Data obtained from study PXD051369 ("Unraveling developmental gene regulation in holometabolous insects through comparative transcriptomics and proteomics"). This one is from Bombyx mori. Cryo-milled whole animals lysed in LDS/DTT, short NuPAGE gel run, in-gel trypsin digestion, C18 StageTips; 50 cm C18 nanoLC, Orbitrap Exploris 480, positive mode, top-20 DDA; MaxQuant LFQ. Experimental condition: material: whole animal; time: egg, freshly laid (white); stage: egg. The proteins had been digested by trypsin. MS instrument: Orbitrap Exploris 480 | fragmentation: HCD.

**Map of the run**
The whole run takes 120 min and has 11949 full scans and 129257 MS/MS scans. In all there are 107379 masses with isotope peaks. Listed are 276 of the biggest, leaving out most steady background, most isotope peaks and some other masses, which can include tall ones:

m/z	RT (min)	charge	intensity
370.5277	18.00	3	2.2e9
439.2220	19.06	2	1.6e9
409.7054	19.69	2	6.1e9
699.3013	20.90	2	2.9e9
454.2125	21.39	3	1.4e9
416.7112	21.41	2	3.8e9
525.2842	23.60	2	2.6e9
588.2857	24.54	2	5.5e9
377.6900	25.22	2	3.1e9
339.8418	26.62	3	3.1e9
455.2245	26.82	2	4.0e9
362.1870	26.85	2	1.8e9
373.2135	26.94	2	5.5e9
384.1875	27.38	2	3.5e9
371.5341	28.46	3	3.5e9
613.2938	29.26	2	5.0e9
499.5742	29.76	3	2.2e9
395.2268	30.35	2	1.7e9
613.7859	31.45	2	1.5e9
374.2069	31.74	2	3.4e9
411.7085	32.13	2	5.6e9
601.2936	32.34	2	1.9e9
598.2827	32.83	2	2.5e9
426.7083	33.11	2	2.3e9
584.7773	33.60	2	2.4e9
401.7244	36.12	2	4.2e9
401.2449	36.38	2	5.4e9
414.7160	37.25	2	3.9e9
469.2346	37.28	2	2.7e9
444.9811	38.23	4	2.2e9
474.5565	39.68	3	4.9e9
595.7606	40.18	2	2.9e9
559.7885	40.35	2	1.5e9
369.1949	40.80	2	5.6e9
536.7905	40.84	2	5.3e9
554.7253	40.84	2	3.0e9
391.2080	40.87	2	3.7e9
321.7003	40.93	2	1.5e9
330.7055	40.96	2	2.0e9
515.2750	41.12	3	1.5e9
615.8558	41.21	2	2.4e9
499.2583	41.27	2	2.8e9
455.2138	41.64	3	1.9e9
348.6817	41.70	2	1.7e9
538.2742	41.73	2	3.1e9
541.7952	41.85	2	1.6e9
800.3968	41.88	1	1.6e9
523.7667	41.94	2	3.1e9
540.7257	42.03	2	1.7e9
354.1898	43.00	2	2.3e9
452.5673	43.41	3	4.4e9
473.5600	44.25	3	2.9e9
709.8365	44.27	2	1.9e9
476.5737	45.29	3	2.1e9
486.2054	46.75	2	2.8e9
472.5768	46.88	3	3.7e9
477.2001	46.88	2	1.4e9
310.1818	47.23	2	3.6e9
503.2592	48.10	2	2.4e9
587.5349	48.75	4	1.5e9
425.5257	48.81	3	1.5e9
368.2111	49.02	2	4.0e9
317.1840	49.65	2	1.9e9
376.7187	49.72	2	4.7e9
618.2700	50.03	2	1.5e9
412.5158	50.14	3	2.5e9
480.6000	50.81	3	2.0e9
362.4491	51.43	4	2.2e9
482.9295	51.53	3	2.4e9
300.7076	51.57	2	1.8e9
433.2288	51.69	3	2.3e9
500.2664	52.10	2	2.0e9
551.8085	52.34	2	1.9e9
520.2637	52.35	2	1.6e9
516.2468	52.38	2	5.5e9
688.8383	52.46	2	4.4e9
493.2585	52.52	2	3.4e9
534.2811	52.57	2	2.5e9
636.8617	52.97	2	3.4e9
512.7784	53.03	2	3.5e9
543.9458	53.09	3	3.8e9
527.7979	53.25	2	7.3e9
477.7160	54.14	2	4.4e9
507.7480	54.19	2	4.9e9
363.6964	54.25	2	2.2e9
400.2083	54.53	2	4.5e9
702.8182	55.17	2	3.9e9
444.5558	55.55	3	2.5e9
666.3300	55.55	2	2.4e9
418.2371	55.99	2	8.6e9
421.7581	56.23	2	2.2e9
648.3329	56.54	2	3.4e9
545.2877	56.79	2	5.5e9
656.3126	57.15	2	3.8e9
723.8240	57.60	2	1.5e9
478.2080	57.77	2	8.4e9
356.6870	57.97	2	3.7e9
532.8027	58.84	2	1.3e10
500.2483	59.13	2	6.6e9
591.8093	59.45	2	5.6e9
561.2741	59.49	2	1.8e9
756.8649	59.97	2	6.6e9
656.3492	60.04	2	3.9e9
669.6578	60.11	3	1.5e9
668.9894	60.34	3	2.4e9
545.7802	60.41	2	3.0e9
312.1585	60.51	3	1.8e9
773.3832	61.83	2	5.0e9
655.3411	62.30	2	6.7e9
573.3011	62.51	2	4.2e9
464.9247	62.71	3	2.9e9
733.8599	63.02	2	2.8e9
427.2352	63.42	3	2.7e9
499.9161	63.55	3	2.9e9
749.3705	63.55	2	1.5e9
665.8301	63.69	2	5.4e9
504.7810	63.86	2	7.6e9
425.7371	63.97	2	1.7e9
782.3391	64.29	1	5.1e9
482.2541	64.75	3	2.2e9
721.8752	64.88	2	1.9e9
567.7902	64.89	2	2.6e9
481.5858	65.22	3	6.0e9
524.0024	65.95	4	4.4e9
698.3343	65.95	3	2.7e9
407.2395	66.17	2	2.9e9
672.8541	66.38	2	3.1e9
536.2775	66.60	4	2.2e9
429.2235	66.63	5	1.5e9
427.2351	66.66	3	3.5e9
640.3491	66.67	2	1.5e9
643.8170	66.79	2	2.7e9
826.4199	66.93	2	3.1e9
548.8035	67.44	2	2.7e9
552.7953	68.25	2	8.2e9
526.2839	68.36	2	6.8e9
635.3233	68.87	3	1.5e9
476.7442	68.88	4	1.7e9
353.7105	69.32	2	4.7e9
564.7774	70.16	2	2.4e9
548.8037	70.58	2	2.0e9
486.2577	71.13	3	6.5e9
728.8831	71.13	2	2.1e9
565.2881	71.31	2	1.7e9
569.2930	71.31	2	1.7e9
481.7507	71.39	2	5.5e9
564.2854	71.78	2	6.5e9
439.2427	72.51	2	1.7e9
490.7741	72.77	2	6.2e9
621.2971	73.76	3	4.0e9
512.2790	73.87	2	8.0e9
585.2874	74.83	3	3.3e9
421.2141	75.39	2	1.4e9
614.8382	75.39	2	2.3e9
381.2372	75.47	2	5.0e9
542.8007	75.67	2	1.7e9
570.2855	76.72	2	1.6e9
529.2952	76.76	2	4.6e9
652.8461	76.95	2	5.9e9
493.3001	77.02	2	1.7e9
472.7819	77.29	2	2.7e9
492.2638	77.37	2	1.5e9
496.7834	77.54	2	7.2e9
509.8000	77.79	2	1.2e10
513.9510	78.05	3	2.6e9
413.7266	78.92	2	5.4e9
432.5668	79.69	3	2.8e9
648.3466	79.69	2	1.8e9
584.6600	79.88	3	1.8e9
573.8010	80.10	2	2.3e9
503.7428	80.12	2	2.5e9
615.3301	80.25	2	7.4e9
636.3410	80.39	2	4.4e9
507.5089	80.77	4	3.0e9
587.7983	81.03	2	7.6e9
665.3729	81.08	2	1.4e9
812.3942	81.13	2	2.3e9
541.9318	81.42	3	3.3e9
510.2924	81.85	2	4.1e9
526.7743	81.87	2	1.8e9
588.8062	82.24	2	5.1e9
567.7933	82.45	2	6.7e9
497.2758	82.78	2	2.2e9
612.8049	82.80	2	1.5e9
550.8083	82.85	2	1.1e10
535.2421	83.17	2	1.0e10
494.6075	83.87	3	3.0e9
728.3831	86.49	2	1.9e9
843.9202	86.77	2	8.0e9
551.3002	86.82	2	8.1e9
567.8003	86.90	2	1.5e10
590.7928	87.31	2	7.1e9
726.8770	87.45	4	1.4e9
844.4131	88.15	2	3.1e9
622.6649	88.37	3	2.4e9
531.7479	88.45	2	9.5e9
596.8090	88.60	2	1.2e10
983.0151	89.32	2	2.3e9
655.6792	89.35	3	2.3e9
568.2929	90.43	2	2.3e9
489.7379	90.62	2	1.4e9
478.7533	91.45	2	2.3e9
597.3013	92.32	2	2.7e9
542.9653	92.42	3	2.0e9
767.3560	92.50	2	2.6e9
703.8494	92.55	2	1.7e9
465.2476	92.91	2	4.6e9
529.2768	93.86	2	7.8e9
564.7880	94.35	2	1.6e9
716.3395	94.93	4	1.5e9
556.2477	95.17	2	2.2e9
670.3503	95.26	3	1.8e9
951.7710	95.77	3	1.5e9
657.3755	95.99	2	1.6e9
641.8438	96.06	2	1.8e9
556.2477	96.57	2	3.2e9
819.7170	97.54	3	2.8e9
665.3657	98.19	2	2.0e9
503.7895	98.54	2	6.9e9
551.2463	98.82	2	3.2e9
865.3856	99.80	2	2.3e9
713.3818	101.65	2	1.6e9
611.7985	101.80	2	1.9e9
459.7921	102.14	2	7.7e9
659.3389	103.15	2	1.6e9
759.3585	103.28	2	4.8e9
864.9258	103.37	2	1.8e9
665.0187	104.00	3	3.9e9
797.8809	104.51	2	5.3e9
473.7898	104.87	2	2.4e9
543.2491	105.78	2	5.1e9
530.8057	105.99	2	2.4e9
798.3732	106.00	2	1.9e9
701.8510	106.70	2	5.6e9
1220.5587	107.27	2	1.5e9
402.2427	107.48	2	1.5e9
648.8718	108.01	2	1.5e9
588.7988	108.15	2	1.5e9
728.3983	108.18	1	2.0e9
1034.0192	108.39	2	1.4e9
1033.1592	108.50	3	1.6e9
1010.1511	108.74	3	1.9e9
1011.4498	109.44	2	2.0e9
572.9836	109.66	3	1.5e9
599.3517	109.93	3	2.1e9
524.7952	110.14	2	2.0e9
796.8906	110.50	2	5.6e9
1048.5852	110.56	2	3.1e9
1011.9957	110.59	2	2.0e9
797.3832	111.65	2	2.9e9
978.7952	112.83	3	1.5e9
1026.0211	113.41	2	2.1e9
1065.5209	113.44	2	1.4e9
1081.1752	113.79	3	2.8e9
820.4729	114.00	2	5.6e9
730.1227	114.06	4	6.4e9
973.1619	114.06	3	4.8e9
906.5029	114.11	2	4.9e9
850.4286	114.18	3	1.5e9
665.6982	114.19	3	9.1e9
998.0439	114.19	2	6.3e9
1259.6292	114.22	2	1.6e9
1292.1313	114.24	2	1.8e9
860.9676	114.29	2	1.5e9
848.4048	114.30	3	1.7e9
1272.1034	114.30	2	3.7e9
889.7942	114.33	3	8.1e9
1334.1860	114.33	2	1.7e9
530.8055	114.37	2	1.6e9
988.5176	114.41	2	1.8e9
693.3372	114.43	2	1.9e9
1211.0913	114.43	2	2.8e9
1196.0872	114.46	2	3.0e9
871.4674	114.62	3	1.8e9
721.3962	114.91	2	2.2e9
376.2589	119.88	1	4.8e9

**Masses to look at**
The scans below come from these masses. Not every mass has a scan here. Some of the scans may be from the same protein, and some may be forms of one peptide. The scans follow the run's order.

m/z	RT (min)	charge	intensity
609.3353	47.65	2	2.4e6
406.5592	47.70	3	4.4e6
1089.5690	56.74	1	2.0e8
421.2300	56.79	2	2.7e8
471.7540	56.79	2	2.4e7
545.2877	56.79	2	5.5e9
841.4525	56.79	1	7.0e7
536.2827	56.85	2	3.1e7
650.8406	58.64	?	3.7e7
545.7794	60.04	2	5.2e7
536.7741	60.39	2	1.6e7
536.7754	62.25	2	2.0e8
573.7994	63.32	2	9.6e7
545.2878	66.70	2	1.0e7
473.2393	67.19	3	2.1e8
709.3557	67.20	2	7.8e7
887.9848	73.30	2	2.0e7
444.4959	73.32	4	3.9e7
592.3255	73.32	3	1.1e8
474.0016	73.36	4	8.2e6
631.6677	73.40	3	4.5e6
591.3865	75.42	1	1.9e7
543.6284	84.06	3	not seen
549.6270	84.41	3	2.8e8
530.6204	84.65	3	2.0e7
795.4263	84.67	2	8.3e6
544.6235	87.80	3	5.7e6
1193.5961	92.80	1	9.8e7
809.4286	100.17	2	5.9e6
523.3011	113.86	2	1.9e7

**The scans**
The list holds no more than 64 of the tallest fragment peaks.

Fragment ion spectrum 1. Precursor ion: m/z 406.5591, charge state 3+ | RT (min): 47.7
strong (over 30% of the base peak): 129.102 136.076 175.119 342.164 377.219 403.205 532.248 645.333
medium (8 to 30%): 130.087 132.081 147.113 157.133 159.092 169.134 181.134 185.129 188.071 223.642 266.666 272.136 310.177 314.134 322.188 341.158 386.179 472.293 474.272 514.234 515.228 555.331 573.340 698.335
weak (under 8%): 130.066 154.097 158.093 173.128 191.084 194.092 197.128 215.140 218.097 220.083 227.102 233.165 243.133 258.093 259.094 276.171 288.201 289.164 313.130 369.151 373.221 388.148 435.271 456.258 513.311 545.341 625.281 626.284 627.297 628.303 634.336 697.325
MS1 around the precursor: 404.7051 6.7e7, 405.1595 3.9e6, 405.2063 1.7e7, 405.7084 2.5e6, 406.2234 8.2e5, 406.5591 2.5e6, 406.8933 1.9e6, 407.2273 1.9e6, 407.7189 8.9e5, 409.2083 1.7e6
Top candidate: KFTPVLENNR
Confidence: 99%
Ion assignments: 175.119 = y1 | 289.164 = y2 | 403.205 = y3 | 532.248 = y4 | 645.333 = y5 | 276.171 = b2 | 377.219 = b3 | 474.272 = b4 | 573.340 = b5 | 158.093 = y1-NH3 | 272.136 = y2-NH3 | 386.179 = y3-NH3 | 514.234 = y4-H2O | 628.303 = y5-NH3 | 456.258 = b4-H2O | 555.331 = b5-H2O | 169.134 = int PV-CO | 197.128 = int PV | 215.140 = int LE-CO | 243.133 = int LE

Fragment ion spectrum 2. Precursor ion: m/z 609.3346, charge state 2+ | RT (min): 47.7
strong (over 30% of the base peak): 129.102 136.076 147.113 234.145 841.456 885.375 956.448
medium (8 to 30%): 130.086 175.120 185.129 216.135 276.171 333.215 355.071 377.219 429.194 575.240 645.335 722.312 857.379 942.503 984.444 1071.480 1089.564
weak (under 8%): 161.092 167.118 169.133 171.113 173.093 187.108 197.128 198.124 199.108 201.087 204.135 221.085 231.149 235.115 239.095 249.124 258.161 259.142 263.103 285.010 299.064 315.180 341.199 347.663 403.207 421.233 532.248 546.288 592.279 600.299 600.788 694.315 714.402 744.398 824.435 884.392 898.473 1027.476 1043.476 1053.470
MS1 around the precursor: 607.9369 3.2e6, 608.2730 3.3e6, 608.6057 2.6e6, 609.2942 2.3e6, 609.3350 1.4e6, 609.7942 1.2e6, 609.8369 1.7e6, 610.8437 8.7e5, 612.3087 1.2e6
The same neutral mass as scan 1, in a different charge state and at about the same time. Shared peaks include that scan's b2, b3, y1, y3, y4 and y5.
Top candidate: KFTPVLENNR
Confidence: 99%
Ion assignments: 175.120 = y1 | 403.207 = y3 | 532.248 = y4 | 645.335 = y5 | 744.398 = y6 | 841.456 = y7 | 421.233 = y7++ | 942.503 = y8 | 1089.564 = y9 | 276.171 = b2 | 377.219 = b3 | 824.435 = y7-NH3 | 258.161 = b2-H2O | 259.142 = b2-NH3

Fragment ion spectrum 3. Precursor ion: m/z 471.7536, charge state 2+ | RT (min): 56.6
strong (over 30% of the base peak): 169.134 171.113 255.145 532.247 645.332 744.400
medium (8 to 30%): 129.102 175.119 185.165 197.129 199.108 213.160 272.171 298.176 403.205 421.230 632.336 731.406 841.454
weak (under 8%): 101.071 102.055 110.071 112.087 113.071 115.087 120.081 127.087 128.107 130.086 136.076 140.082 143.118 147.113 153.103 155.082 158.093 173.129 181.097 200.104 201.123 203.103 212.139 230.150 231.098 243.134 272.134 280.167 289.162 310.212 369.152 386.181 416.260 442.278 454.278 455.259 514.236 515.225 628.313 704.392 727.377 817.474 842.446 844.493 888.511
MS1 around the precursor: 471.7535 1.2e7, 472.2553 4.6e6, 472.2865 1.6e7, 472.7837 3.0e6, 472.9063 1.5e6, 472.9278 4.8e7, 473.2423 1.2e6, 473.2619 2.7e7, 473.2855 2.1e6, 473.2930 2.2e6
Against scan 2, the neutral mass is about 275.16 Da lighter. Shared peaks include scan 2's y1, y3, y4, y5, y6, y7 and y7++.
Top candidate: TPVLENNR
Confidence: 99%
Ion assignments: 175.119 = y1 | 289.162 = y2 | 403.205 = y3 | 532.247 = y4 | 645.332 = y5 | 744.400 = y6 | 841.454 = y7 | 421.230 = y7++ | 199.108 = b2 | 298.176 = b3 | 158.093 = y1-NH3 | 272.134 = y2-NH3 | 386.181 = y3-NH3 | 514.236 = y4-H2O | 515.225 = y4-NH3 | 727.377 = y6-NH3 | 181.097 = b2-H2O | 280.167 = b3-H2O | 171.113 = a2 | 169.134 = int PV-CO | 185.165 = int VL-CO | 197.129 = int PV | 213.160 = int VL | 243.134 = int LE | 310.212 = int PVL | 102.055 = imm E | 112.087 = imm R-NH3

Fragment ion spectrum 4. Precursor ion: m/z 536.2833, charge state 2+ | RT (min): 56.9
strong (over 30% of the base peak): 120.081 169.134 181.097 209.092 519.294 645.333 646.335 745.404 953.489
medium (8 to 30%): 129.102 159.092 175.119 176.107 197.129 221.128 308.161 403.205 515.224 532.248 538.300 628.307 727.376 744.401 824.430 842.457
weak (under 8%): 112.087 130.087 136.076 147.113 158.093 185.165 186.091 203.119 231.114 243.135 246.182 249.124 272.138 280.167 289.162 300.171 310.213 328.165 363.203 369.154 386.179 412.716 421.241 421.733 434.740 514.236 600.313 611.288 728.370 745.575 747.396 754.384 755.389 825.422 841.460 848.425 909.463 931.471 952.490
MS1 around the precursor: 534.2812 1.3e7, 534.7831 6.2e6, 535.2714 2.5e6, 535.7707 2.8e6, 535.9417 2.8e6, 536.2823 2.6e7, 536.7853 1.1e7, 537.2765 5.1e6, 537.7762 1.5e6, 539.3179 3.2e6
Compared with scan 3, this peptide measures about 129.06 Da heavier. Shared peaks include that scan's y1, y2, y3, y4, y5, y6 and y7. Moved by the same mass: that scan's b2 to 328.165 (b3 here).
Top candidate: FT[Dehydrated]PVLENNR
Confidence: 85%
Ion assignments: 175.119 = y1 | 289.162 = y2 | 403.205 = y3 | 532.248 = y4 | 645.333 = y5 | 744.401 = y6 | 841.460 = y7 | 231.114 = b2 | 328.165 = b3 | 158.093 = y1-NH3 | 272.138 = y2-NH3 | 386.179 = y3-NH3 | 514.236 = y4-H2O | 515.224 = y4-NH3 | 628.307 = y5-NH3 | 727.376 = y6-NH3 | 824.430 = y7-NH3 | 412.716 = y7-NH3++ | 203.119 = a2 | 300.171 = a3 | 280.167 = int T[Dehydrated]PV | 310.213 = int PVL | 112.087 = imm R-NH3 | 120.081 = imm F

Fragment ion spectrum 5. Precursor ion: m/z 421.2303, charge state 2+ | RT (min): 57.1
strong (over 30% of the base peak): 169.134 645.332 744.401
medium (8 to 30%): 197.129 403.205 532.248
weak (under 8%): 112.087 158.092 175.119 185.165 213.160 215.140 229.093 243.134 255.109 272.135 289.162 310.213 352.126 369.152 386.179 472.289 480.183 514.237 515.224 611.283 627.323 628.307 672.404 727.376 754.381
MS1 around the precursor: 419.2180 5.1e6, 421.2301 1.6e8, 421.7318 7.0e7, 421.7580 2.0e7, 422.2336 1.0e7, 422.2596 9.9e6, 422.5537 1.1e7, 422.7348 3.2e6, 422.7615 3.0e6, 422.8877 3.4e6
Compared with scan 3, the neutral mass is about 101.05 Da lighter. The two peak together, so the shorter may have broken off the longer in the ion source. The peaks in common include scan 3's y1, y2, y3, y4, y5 and y6. Moved by the same mass: scan 3's b3 to 197.129 (b2 here).
Top candidate: PVLENNR
Confidence: 99%
Ion assignments: 175.119 = y1 | 289.162 = y2 | 403.205 = y3 | 532.248 = y4 | 645.332 = y5 | 744.401 = y6 | 197.129 = b2 | 310.213 = b3 | 158.092 = y1-NH3 | 272.135 = y2-NH3 | 386.179 = y3-NH3 | 514.237 = y4-H2O | 515.224 = y4-NH3 | 627.323 = y5-H2O | 628.307 = y5-NH3 | 727.376 = y6-NH3 | 169.134 = a2 | 185.165 = int VL-CO | 213.160 = int VL | 215.140 = int LE-CO | 229.093 = int NN | 243.134 = int LE | 112.087 = imm R-NH3

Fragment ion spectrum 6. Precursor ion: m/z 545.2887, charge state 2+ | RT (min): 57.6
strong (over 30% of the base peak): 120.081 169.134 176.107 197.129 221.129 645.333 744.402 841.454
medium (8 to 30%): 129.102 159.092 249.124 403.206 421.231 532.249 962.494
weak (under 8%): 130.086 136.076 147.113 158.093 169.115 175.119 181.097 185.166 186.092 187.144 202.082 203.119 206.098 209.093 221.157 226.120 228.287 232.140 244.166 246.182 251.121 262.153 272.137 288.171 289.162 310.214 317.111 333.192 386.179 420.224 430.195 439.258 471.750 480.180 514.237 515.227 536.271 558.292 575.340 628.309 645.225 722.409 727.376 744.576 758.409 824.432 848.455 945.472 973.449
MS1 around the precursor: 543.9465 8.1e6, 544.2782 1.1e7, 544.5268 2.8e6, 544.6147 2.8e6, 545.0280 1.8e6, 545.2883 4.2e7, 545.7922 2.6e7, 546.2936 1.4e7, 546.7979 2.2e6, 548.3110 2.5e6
Compared with scan 4, the neutral mass is about 18.01 Da heavier. Shared peaks include that scan's y1, y2, y3, y4, y5, y6 and y7. Shifted by that mass: scan 4's b2 to 249.124.
Top candidate: FTPVLENNR
Confidence: 99%
Ion assignments: 175.119 = y1 | 289.162 = y2 | 403.206 = y3 | 532.249 = y4 | 645.333 = y5 | 744.402 = y6 | 841.454 = y7 | 421.231 = y7++ | 471.750 = y8++ | 249.124 = b2 | 158.093 = y1-NH3 | 272.137 = y2-NH3 | 386.179 = y3-NH3 | 514.237 = y4-H2O | 515.227 = y4-NH3 | 628.309 = y5-NH3 | 727.376 = y6-NH3 | 824.432 = y7-NH3 | 221.129 = a2 | 169.134 = int PV-CO | 197.129 = int PV | 310.214 = int PVL | 439.258 = int PVLE | 120.081 = imm F

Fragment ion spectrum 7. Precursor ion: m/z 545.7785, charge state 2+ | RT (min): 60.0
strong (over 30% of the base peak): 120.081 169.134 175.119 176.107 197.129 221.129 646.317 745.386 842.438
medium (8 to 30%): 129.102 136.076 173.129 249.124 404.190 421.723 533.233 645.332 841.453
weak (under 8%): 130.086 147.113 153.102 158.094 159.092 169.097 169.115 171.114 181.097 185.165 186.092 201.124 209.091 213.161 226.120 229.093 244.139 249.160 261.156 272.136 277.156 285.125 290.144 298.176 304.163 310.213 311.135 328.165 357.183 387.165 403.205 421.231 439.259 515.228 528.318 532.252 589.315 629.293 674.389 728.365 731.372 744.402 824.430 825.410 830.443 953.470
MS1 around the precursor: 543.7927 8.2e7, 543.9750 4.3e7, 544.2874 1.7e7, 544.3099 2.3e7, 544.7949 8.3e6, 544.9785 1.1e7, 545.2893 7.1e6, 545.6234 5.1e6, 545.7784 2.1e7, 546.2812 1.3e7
Compared with scan 6, this peptide measures about 0.98 Da heavier. Shared peaks include that scan's b2 and y1. Shifted by that mass: that scan's y2 to 290.144, y3 to 404.190, y4 to 533.233, y5 to 646.317, y6 to 745.386.
Top candidate: FTPVLENN[Deamidated]R
Confidence: 85%
Alternative assignments: FTPVLEN[Deamidated]NR (confidence 15%)
Too few site-determining ions to place the modification firmly.
Ion assignments under the best match: 175.119 = y1 | 290.144 = y2 | 404.190 = y3 | 533.233 = y4 | 646.317 = y5 | 745.386 = y6 | 842.438 = y7 | 421.723 = y7++ | 249.124 = b2 | 158.094 = y1-NH3 | 272.136 = y2-H2O | 387.165 = y3-NH3 | 629.293 = y5-NH3 | 728.365 = y6-NH3 | 824.430 = y7-H2O | 825.410 = y7-NH3 | 328.165 = b3-H2O | 221.129 = a2 | 169.134 = int PV-CO | 185.165 = int VL-CO | 197.129 = int PV | 213.161 = int VL | 298.176 = int TPV | 310.213 = int PVL | 439.259 = int PVLE | 120.081 = imm F

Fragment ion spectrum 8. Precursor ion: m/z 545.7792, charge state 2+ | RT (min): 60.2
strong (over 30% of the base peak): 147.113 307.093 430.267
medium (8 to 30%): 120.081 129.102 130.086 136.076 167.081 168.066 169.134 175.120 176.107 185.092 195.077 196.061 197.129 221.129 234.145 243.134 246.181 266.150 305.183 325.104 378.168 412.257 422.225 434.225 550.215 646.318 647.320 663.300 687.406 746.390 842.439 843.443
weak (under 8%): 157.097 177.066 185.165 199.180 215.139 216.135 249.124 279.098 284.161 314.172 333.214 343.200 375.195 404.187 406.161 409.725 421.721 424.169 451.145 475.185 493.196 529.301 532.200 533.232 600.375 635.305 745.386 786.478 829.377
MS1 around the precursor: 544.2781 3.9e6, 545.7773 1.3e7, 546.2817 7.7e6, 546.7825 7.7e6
Same precursor as scan 7 and at about the same time. The peaks in common include scan 7's b2, y1, y3, y4, y5, y6, y7 and y7++.
Top candidate: FTPVLENN[Deamidated]R
Confidence: 70%
Alternative assignments: FTPVLEN[Deamidated]NR (confidence 15%)
Too few site-determining ions to place the modification firmly.
Ion assignments under the best match: 175.120 = y1 | 404.187 = y3 | 533.232 = y4 | 646.318 = y5 | 745.386 = y6 | 842.439 = y7 | 421.721 = y7++ | 249.124 = b2 | 221.129 = a2 | 120.081 = imm F

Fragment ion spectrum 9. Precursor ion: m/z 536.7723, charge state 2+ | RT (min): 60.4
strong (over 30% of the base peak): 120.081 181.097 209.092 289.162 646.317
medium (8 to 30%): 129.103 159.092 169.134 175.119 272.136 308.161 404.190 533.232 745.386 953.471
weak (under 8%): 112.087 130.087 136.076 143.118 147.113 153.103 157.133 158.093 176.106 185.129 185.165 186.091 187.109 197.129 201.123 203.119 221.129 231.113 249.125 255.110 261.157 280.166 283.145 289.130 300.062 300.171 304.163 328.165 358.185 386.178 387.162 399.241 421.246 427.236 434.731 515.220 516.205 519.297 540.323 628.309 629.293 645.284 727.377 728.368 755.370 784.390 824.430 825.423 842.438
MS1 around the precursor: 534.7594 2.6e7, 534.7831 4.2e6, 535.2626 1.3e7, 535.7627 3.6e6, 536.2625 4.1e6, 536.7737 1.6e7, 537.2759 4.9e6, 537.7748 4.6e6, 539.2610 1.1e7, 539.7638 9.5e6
Against scan 6, the neutral mass is about 17.03 Da lighter. The peaks in common include that scan's b2 and y1. Shifted by that mass: scan 6's y2 to 272.136, y3 to 386.178, y4 to 515.220, y5 to 628.309, y6 to 727.377.
Top candidate: FTPVLENN[Ammonia-loss]R
Confidence: 65%
Alternative assignments: FTPVLEN[Ammonia-loss]NR (confidence 10%)
Too few site-determining ions to place the modification firmly.
Ion assignments under the best match: 175.119 = y1 | 272.136 = y2 | 386.178 = y3 | 515.220 = y4 | 628.309 = y5 | 727.377 = y6 | 824.430 = y7 | 249.125 = b2 | 158.093 = y1-NH3 | 255.110 = y2-NH3 | 231.113 = b2-H2O | 328.165 = b3-H2O | 427.236 = b4-H2O | 540.323 = b5-H2O | 784.390 = b7-NH3 | 221.129 = a2 | 112.087 = imm R-NH3 | 120.081 = imm F

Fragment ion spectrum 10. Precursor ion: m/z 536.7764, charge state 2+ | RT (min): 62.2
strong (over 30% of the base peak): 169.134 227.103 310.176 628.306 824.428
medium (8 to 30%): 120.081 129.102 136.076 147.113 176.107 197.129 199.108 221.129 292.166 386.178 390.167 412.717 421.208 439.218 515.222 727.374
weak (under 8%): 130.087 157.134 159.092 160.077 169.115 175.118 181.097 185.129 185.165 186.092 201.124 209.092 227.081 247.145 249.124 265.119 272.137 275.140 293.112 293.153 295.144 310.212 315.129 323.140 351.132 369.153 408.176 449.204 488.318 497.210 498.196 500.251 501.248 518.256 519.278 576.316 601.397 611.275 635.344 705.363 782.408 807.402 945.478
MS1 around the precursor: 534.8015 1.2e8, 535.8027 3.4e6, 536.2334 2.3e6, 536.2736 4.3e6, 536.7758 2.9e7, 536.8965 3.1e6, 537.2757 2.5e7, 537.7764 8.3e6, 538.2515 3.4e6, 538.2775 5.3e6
Top candidate: FTPVLENN[Ammonia-loss]R
Confidence: 40%
Alternative assignments: FTPVLEN[Ammonia-loss]NR (confidence 30%)
Too few site-determining ions to place the modification firmly.
Ion assignments under the best match: 175.118 = y1 | 272.137 = y2 | 386.178 = y3 | 515.222 = y4 | 628.306 = y5 | 727.374 = y6 | 824.428 = y7 | 412.717 = y7++ | 249.124 = b2 | 369.153 = y3-NH3 | 497.210 = y4-H2O | 498.196 = y4-NH3 | 611.275 = y5-NH3 | 807.402 = y7-NH3 | 221.129 = a2 | 310.212 = int PVL | 120.081 = imm F

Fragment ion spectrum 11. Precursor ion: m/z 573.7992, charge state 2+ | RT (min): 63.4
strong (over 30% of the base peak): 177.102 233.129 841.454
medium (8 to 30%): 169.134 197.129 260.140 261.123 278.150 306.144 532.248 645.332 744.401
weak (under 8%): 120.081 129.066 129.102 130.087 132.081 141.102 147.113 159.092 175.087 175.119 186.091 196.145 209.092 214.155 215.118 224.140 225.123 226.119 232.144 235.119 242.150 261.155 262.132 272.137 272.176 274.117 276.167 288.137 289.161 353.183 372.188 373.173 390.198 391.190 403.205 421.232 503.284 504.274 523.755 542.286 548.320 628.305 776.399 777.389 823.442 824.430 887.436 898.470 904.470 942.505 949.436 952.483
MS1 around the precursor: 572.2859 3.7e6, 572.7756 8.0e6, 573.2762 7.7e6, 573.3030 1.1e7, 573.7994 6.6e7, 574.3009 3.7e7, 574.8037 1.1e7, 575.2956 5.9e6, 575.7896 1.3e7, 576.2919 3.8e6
Compared with scan 6, this peptide measures about 57.02 Da heavier. Recurring here: that scan's y1, y2, y4, y5, y7 and y7++. Shifted by that mass: that scan's b2 to 306.144.
Top candidate: [Carbamidomethyl]-FTPVLENNR
Confidence: 85%
Ion assignments: 175.119 = y1 | 289.161 = y2 | 532.248 = y4 | 645.332 = y5 | 841.454 = y7 | 421.232 = y7++ | 942.505 = y8 | 306.144 = b2 | 403.205 = b3 | 744.401 = b6 | 272.137 = y2-NH3 | 628.305 = y5-NH3 | 823.442 = y7-H2O | 824.430 = y7-NH3 | 288.137 = b2-H2O | 177.102 = a1 | 278.150 = a2 | 169.134 = int PV-CO | 197.129 = int PV | 120.081 = imm F

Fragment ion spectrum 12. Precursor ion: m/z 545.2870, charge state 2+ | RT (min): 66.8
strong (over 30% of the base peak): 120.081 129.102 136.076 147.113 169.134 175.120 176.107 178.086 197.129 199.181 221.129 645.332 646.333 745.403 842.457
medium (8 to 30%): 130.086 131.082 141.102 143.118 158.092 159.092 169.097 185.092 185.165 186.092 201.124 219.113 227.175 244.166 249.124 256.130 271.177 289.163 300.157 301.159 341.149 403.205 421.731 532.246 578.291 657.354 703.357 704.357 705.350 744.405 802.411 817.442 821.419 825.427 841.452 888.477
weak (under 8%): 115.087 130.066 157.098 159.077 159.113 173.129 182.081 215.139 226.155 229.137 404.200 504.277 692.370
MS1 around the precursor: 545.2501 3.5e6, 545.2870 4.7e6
Same precursor as scan 6, but 9 min later. Recurring here: scan 6's b2, y1, y2, y3, y4, y5, y6 and y7.
Top candidate: FTPVLENNR
Confidence: 99%
Ion assignments: 175.120 = y1 | 289.163 = y2 | 403.205 = y3 | 532.246 = y4 | 645.332 = y5 | 744.405 = y6 | 841.452 = y7 | 249.124 = b2 | 158.092 = y1-NH3 | 221.129 = a2 | 120.081 = imm F

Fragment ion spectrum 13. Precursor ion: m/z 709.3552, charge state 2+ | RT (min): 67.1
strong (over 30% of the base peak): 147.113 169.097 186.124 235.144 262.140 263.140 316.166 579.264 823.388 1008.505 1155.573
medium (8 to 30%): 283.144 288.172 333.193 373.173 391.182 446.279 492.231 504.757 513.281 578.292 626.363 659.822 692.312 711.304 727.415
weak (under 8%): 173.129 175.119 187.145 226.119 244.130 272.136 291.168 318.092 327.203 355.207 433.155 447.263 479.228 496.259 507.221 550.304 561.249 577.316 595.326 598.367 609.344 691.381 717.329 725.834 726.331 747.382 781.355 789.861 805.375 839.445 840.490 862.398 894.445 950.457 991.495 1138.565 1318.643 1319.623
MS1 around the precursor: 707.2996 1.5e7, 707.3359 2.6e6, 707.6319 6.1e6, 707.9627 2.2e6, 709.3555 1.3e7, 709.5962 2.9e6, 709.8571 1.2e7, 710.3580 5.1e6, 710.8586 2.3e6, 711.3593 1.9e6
Top candidate: VYFK[Carbamidomethyl]IMSTEDK
Confidence: 90%
Ion assignments: 147.113 = y1 | 262.140 = y2 | 391.182 = y3 | 492.231 = y4 | 579.264 = y5 | 823.388 = y7 | 1008.505 = y8 | 504.757 = y8++ | 1155.573 = y9 | 578.292 = y9++ | 1318.643 = y10 | 659.822 = y10++ | 263.140 = b2 | 595.326 = b4 | 839.445 = b6 | 244.130 = y2-H2O | 373.173 = y3-H2O | 561.249 = y5-H2O | 805.375 = y7-H2O | 577.316 = b4-H2O | 691.381 = b5-NH3 | 1138.565 = b9-H2O | 235.144 = a2 | 333.193 = int FK[Carbamidomethyl] | 433.155 = int STED | 446.279 = int FK[Carbamidomethyl]I | 496.259 = int YFK[Carbamidomethyl] | 609.344 = int YFK[Carbamidomethyl]I

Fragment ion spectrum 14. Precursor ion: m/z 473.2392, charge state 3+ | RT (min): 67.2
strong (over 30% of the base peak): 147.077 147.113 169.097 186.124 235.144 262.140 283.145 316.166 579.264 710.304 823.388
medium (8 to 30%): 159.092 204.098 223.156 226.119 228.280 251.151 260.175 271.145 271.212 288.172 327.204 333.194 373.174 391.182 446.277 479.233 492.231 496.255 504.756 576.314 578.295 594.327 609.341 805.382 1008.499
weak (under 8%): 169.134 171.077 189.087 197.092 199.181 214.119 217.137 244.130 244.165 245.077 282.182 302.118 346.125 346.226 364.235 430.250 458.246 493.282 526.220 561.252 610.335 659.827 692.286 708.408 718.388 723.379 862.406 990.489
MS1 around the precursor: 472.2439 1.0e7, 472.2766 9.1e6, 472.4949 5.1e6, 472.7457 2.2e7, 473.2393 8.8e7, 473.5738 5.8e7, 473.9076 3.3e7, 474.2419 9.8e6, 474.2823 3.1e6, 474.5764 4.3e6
Same neutral mass as scan 13, at another charge and at about the same time. Shared peaks include scan 13's y3, y4, y5, y7, y8, y8++, y9++ and y10++.
Top candidate: VYFK[Carbamidomethyl]IMSTEDK
Confidence: 90%
Ion assignments: 147.113 = y1 | 262.140 = y2 | 391.182 = y3 | 492.231 = y4 | 579.264 = y5 | 710.304 = y6 | 823.388 = y7 | 1008.499 = y8 | 504.756 = y8++ | 578.295 = y9++ | 659.827 = y10++ | 708.408 = b5 | 244.130 = y2-H2O | 373.174 = y3-H2O | 561.252 = y5-H2O | 805.382 = y7-H2O | 990.489 = y8-H2O | 235.144 = a2 | 171.077 = int ST-H2O | 189.087 = int ST | 245.077 = int ED | 333.194 = int FK[Carbamidomethyl] | 346.125 = int TED | 430.250 = int K[Carbamidomethyl]IM | 446.277 = int FK[Carbamidomethyl]I | 496.255 = int YFK[Carbamidomethyl] | 609.341 = int YFK[Carbamidomethyl]I

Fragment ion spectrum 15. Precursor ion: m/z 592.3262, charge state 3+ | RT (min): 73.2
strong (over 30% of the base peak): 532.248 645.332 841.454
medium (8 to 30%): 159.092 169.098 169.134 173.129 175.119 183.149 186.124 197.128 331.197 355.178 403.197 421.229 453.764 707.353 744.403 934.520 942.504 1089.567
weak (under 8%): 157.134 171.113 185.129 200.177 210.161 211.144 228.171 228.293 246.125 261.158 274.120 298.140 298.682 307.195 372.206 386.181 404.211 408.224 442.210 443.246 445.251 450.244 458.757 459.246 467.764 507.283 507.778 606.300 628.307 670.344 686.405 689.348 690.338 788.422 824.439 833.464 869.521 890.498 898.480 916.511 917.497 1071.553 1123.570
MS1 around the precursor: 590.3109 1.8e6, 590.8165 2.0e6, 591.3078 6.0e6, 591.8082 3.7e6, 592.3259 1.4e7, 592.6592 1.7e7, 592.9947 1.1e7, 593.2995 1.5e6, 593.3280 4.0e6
Top candidate: K[Carbamidomethyl]VSWKFTPVLENNR
Confidence: 30%
Alternative assignments: KVSWK[Carbamidomethyl]FTPVLENNR (confidence 20%); [Carbamidomethyl]-KVSWKFTPVLENNR (confidence 20%)
Too few site-determining ions to place the modification firmly.
Ion assignments under the best match: 175.119 = y1 | 403.197 = y3 | 532.248 = y4 | 645.332 = y5 | 744.403 = y6 | 841.454 = y7 | 421.229 = y7++ | 942.504 = y8 | 1089.567 = y9 | 686.405 = b5 | 833.464 = b6 | 934.520 = b7 | 467.764 = b7++ | 386.181 = y3-NH3 | 628.307 = y5-NH3 | 824.439 = y7-NH3 | 1071.553 = y9-H2O | 916.511 = b7-H2O | 917.497 = b7-NH3 | 458.757 = b7-H2O++ | 459.246 = b7-NH3++ | 507.283 = b8-H2O++ | 507.778 = b8-NH3++ | 169.134 = int PV-CO | 197.128 = int PV | 246.125 = int SW-CO | 274.120 = int SW | 159.092 = imm W

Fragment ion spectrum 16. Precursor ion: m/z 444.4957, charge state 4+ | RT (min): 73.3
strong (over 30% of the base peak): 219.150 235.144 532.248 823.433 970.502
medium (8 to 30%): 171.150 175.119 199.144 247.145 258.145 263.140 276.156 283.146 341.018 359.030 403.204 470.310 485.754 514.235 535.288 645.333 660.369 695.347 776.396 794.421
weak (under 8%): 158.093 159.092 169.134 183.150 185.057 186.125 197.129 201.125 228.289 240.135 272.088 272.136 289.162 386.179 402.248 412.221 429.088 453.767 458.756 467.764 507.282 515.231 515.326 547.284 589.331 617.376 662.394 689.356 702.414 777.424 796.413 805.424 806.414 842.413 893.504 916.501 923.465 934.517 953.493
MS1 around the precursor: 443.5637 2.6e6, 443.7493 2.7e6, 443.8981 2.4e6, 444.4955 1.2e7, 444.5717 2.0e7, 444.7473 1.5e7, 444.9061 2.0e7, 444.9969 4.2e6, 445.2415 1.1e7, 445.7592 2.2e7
Compared with scan 1, this peptide measures about 557.30 Da heavier. Recurring here: that scan's y1, y2, y3, y4 and y5. Moved by the same mass: scan 1's b3 to 934.517 (b7 here).
Top candidate: K[Carbamidomethyl]VSWKFTPVLENNR
Confidence: 55%
Alternative assignments: [Carbamidomethyl]-KVSWKFTPVLENNR (confidence 30%); KVSWK[Carbamidomethyl]FTPVLENNR (confidence 5%)
Too few site-determining ions to place the modification firmly.
Ion assignments under the best match: 175.119 = y1 | 289.162 = y2 | 403.204 = y3 | 532.248 = y4 | 645.333 = y5 | 934.517 = b7 | 467.764 = b7++ | 158.093 = y1-NH3 | 272.136 = y2-NH3 | 386.179 = y3-NH3 | 514.235 = y4-H2O | 412.221 = y7-H2O++ | 916.501 = b7-H2O | 458.756 = b7-H2O++ | 507.282 = b8-H2O++ | 159.092 = imm W

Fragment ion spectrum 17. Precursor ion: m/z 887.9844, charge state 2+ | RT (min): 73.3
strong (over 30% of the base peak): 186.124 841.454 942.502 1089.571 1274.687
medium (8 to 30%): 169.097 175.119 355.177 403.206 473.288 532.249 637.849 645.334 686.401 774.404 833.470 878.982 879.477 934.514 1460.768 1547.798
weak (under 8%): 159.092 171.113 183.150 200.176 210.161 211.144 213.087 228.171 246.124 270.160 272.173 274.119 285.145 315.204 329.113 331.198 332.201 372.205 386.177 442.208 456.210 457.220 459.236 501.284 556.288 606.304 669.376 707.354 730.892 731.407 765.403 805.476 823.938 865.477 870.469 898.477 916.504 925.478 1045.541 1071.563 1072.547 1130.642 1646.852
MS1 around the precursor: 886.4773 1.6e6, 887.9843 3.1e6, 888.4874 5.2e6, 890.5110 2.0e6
Compared with scan 1, the neutral mass is about 557.30 Da heavier. The peaks in common include that scan's y1, y3, y4 and y5. Moved by the same mass: that scan's b2 to 833.470 (b6 here), b3 to 934.514 (b7 here), b5 to 1130.642 (b9 here).
Top candidate: KVSWK[Carbamidomethyl]FTPVLENNR
Confidence: 90%
Ion assignments: 175.119 = y1 | 403.206 = y3 | 532.249 = y4 | 645.334 = y5 | 841.454 = y7 | 942.502 = y8 | 1089.571 = y9 | 1274.687 = y10 | 637.849 = y10++ | 1460.768 = y11 | 730.892 = y11++ | 1547.798 = y12 | 774.404 = y12++ | 823.938 = y13++ | 228.171 = b2 | 315.204 = b3 | 501.284 = b4 | 686.401 = b5 | 833.470 = b6 | 934.514 = b7 | 1130.642 = b9 | 386.177 = y3-NH3 | 925.478 = y8-NH3 | 1071.563 = y9-H2O | 1072.547 = y9-NH3 | 765.403 = y12-H2O++ | 210.161 = b2-H2O | 211.144 = b2-NH3 | 669.376 = b5-NH3 | 916.504 = b7-H2O | 200.176 = a2 | 473.288 = a4 | 805.476 = a6 | 878.982 = parent-H2O++ | 879.477 = parent-NH3++ | 246.124 = int SW-CO | 274.119 = int SW | 372.205 = int WK[Carbamidomethyl] | 459.236 = int SWK[Carbamidomethyl] | 606.304 = int SWK[Carbamidomethyl]F | 159.092 = imm W

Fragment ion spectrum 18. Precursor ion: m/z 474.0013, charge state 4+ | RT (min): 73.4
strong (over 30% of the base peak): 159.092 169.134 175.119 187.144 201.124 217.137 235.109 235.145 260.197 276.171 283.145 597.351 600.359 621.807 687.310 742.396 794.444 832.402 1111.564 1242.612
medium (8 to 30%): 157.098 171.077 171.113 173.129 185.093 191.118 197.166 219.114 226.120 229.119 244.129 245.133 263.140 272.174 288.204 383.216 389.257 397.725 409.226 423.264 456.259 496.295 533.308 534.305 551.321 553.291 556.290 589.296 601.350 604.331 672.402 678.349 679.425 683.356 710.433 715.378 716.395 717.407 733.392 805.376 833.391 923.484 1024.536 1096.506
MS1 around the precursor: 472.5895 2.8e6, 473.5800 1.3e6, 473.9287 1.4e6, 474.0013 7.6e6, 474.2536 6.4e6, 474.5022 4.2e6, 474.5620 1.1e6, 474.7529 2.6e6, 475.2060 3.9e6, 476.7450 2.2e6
Top candidate: VYFKIMSTEDKQYLK
Confidence: 99%
Ion assignments: 260.197 = y2 | 423.264 = y3 | 551.321 = y4 | 679.425 = y5 | 794.444 = y6 | 397.725 = y6++ | 923.484 = y7 | 1024.536 = y8 | 1111.564 = y9 | 556.290 = y9++ | 1242.612 = y10 | 621.807 = y10++ | 678.349 = y11++ | 742.396 = y12++ | 263.140 = b2 | 533.308 = y4-H2O | 733.392 = y12-H2O++ | 245.133 = b2-H2O | 235.145 = a2 | 389.257 = int FKI

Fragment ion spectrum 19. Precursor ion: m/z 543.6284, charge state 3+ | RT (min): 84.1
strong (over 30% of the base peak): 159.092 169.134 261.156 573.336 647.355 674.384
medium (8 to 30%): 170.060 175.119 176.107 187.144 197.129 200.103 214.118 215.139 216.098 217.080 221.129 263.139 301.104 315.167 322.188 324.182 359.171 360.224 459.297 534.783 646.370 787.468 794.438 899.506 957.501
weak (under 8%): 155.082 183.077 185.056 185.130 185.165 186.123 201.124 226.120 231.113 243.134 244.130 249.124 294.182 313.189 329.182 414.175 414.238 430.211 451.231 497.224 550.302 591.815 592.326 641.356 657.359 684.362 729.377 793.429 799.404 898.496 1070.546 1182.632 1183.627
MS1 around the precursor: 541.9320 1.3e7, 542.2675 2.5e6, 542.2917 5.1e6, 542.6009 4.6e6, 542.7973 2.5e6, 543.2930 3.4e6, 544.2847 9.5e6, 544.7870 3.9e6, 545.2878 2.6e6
Top candidate: FTPVLENNRVYFK isolated at M+2
Confidence: 60%
Ion assignments: 294.182 = y2 | 1182.632 = y9 | 591.815 = y9++ | 641.356 = y10++ | 249.124 = b2 | 231.113 = b2-H2O | 221.129 = a2 | 1183.627 = y9 isotope

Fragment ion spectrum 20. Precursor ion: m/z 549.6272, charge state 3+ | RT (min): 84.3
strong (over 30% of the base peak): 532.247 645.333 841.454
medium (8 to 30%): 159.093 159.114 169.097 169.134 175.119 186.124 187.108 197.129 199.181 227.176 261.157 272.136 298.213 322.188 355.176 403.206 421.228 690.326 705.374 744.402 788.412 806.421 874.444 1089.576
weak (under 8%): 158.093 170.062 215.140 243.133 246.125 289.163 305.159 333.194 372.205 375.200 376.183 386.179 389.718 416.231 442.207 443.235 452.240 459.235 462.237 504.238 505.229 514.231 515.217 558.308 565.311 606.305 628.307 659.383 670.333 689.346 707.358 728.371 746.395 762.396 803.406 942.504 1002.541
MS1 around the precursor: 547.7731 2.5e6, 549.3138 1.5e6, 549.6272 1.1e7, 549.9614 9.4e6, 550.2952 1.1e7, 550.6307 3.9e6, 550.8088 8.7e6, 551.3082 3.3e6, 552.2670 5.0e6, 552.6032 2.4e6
Relative to scan 17, the neutral mass is about 128.09 Da lighter. Recurring here: scan 17's y1, y3, y4, y5, y7, y8 and y9. Shifted by that mass: that scan's b3 to 187.108 (b2 here), b5 to 558.308 (b4 here), b6 to 705.374 (b5 here), b7 to 806.421 (b6 here), b9 to 1002.541 (b8 here).
Top candidate: VSWK[Carbamidomethyl]FTPVLENNR
Confidence: 70%
Ion assignments: 175.119 = y1 | 289.163 = y2 | 403.206 = y3 | 532.247 = y4 | 645.333 = y5 | 744.402 = y6 | 841.454 = y7 | 421.228 = y7++ | 942.504 = y8 | 1089.576 = y9 | 187.108 = b2 | 558.308 = b4 | 705.374 = b5 | 806.421 = b6 | 452.240 = b7++ | 1002.541 = b8 | 158.093 = y1-NH3 | 272.136 = y2-NH3 | 386.179 = y3-NH3 | 514.231 = y4-H2O | 515.217 = y4-NH3 | 628.307 = y5-NH3 | 169.097 = b2-H2O | 355.176 = b3-H2O | 788.412 = b6-H2O | 443.235 = b7-H2O++ | 728.371 = b12-NH3++ | 159.114 = a2 | 169.134 = int PV-CO | 197.129 = int PV | 215.140 = int LE-CO | 243.133 = int LE | 333.194 = int K[Carbamidomethyl]F | 372.205 = int WK[Carbamidomethyl] | 459.235 = int SWK[Carbamidomethyl] | 606.305 = int SWK[Carbamidomethyl]F | 159.093 = imm W

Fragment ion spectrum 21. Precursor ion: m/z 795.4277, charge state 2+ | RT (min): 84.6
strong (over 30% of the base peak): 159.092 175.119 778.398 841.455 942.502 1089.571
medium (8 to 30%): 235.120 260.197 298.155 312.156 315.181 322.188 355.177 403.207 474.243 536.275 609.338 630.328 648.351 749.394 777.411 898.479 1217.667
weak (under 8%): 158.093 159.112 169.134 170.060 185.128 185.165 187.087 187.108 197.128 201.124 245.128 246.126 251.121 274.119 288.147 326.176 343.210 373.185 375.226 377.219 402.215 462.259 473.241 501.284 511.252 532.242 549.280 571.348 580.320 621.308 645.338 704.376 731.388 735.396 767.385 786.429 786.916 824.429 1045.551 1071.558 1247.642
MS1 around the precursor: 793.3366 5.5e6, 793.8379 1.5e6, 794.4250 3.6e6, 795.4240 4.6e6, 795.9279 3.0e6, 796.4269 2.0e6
Relative to scan 17, the neutral mass is about 185.11 Da lighter. Recurring here: scan 17's y1, y3, y5, y7, y8 and y9. Moved by the same mass: that scan's b5 to 501.284 (b4 here), b6 to 648.351 (b5 here), b7 to 749.394 (b6 here).
Top candidate: VSWKFTPVLENNR
Confidence: 99%
Ion assignments: 175.119 = y1 | 403.207 = y3 | 645.338 = y5 | 841.455 = y7 | 942.502 = y8 | 1089.571 = y9 | 1217.667 = y10 | 609.338 = y10++ | 187.108 = b2 | 373.185 = b3 | 501.284 = b4 | 648.351 = b5 | 749.394 = b6 | 158.093 = y1-NH3 | 824.429 = y7-NH3 | 1071.558 = y9-H2O | 355.177 = b3-H2O | 731.388 = b6-H2O | 159.112 = a2 | 786.429 = parent-H2O++ | 786.916 = parent-NH3++ | 169.134 = int PV-CO | 197.128 = int PV | 246.126 = int SW-CO | 274.119 = int SW | 315.181 = int WK | 377.219 = int KFT | 402.215 = int SWK | 549.280 = int SWKF | 159.092 = imm W

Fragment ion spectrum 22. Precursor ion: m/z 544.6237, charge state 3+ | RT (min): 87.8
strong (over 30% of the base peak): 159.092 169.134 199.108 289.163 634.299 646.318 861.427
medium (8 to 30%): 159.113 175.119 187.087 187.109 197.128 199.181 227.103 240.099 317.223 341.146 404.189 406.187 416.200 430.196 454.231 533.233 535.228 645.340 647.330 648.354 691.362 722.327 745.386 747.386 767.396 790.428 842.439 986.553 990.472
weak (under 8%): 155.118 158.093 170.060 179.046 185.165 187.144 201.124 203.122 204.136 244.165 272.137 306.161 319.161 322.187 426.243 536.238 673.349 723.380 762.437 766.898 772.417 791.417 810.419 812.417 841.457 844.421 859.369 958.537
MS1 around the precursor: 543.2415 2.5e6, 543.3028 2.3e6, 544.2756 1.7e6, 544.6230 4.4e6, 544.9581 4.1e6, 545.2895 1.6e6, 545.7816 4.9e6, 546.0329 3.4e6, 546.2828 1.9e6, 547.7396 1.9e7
Top candidate: [Acetyl]-VSWKFTPVLENNR
Confidence: 50%
Alternative assignments: VSWK[Acetyl]FTPVLENNR (confidence 25%)
Too few site-determining ions to place the modification firmly.
Ion assignments under the best match: 175.119 = y1 | 289.163 = y2 | 645.340 = y5 | 841.457 = y7 | 791.417 = b6 | 158.093 = y1-NH3 | 272.137 = y2-NH3 | 673.349 = b5-NH3 | 201.124 = a2 | 159.092 = imm W

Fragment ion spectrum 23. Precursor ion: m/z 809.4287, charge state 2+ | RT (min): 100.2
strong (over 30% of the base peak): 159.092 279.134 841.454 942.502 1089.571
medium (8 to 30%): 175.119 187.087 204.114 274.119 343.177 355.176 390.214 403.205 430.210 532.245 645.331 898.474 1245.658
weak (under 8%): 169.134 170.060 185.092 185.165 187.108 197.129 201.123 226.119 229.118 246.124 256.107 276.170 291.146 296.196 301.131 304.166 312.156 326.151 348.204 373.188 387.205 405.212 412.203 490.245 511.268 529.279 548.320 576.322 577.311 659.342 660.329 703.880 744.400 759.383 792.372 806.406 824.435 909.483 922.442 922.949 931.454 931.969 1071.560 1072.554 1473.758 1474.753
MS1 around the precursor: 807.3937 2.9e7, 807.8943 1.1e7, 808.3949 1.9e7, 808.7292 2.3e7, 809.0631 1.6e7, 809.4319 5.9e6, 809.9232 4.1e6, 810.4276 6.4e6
Compared with scan 21, this peptide measures about 28.00 Da heavier. The peaks in common include scan 21's b2, b3, y1, y3, y5, y7, y8 and y9. Shifted by that mass: that scan's b4 to 529.279, y10 to 1245.658.
Top candidate: VSWK[Formyl]FTPVLENNR
Confidence: 90%
Ion assignments: 175.119 = y1 | 403.205 = y3 | 532.245 = y4 | 645.331 = y5 | 744.400 = y6 | 841.454 = y7 | 942.502 = y8 | 1089.571 = y9 | 1245.658 = y10 | 187.108 = b2 | 373.188 = b3 | 529.279 = b4 | 824.435 = y7-NH3 | 1071.560 = y9-H2O | 1072.554 = y9-NH3 | 355.176 = b3-H2O | 511.268 = b4-H2O | 759.383 = b6-H2O | 169.134 = int PV-CO | 197.129 = int PV | 246.124 = int SW-CO | 256.107 = int SW-H2O | 274.119 = int SW | 276.170 = int K[Formyl]F-CO | 304.166 = int K[Formyl]F | 343.177 = int WK[Formyl] | 387.205 = int K[Formyl]FT-H2O | 405.212 = int K[Formyl]FT | 430.210 = int SWK[Formyl] | 490.245 = int WK[Formyl]F | 159.092 = imm W

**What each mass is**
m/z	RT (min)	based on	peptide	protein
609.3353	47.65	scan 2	KFTPVLENNR	Low molecular mass lipoprotein PBMHP-6 (P09334)
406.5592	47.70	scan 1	KFTPVLENNR	Low molecular mass lipoprotein PBMHP-6 (P09334)
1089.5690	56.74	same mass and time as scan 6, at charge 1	FTPVLENNR	Low molecular mass lipoprotein PBMHP-6 (P09334)
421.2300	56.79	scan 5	PVLENNR	Low molecular mass lipoprotein PBMHP-6 (P09334)
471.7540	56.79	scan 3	TPVLENNR	Low molecular mass lipoprotein PBMHP-6 (P09334)
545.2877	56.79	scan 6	FTPVLENNR	Low molecular mass lipoprotein PBMHP-6 (P09334)
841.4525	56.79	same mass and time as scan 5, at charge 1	PVLENNR	Low molecular mass lipoprotein PBMHP-6 (P09334)
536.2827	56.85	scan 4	FT[Dehydrated]PVLENNR	Low molecular mass lipoprotein PBMHP-6 (P09334)
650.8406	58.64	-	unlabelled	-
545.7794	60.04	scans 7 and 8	FTPVLENN[Deamidated]R (site uncertain)	Low molecular mass lipoprotein PBMHP-6 (P09334)
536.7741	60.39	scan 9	FTPVLENN[Ammonia-loss]R (uncertain)	Low molecular mass lipoprotein PBMHP-6 (P09334), if the peptide is right
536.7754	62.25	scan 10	FTPVLENN[Ammonia-loss]R (only a guess)	Low molecular mass lipoprotein PBMHP-6 (P09334), if the peptide is right
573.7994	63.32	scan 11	[Carbamidomethyl]-FTPVLENNR	Low molecular mass lipoprotein PBMHP-6 (P09334)
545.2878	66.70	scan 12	FTPVLENNR	Low molecular mass lipoprotein PBMHP-6 (P09334)
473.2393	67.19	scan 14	VYFK[Carbamidomethyl]IMSTEDK	Low molecular mass lipoprotein PBMHP-6 (P09334)
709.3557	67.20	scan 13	VYFK[Carbamidomethyl]IMSTEDK	Low molecular mass lipoprotein PBMHP-6 (P09334)
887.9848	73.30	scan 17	KVSWK[Carbamidomethyl]FTPVLENNR	Low molecular mass lipoprotein PBMHP-6 (P09334)
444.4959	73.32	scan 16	K[Carbamidomethyl]VSWKFTPVLENNR (site uncertain)	Low molecular mass lipoprotein PBMHP-6 (P09334)
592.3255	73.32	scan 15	K[Carbamidomethyl]VSWKFTPVLENNR (only a guess)	Low molecular mass lipoprotein PBMHP-6 (P09334), if the peptide is right
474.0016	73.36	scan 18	VYFKIMSTEDKQYLK	Low molecular mass lipoprotein PBMHP-6 (P09334)
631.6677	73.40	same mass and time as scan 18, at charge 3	VYFKIMSTEDKQYLK	Low molecular mass lipoprotein PBMHP-6 (P09334)
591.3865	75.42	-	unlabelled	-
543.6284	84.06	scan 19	FTPVLENNRVYFK isolated at M+2 (uncertain)	Low molecular mass lipoprotein PBMHP-6 (P09334), if the peptide is right
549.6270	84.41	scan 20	VSWK[Carbamidomethyl]FTPVLENNR (uncertain)	Low molecular mass lipoprotein PBMHP-6 (P09334), if the peptide is right
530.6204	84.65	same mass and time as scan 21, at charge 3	VSWKFTPVLENNR	Low molecular mass lipoprotein PBMHP-6 (P09334)
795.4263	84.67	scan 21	VSWKFTPVLENNR	Low molecular mass lipoprotein PBMHP-6 (P09334)
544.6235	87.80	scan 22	[Acetyl]-VSWKFTPVLENNR (only a guess)	Low molecular mass lipoprotein PBMHP-6 (P09334), if the peptide is right
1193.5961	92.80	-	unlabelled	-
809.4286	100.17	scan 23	VSWK[Formyl]FTPVLENNR	Low molecular mass lipoprotein PBMHP-6 (P09334)
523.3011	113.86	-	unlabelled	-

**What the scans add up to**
- Scans 1, 2, 3, 4, 5, 6, 7, 8, 11, 12, 13, 14, 16, 17, 18, 21 and 23: 8 peptides of Low molecular mass lipoprotein PBMHP-6 (P09334). These scans cover residues 143-171 of its 256 residues. Scans 9, 10, 15, 19, 20 and 22 may belong here too.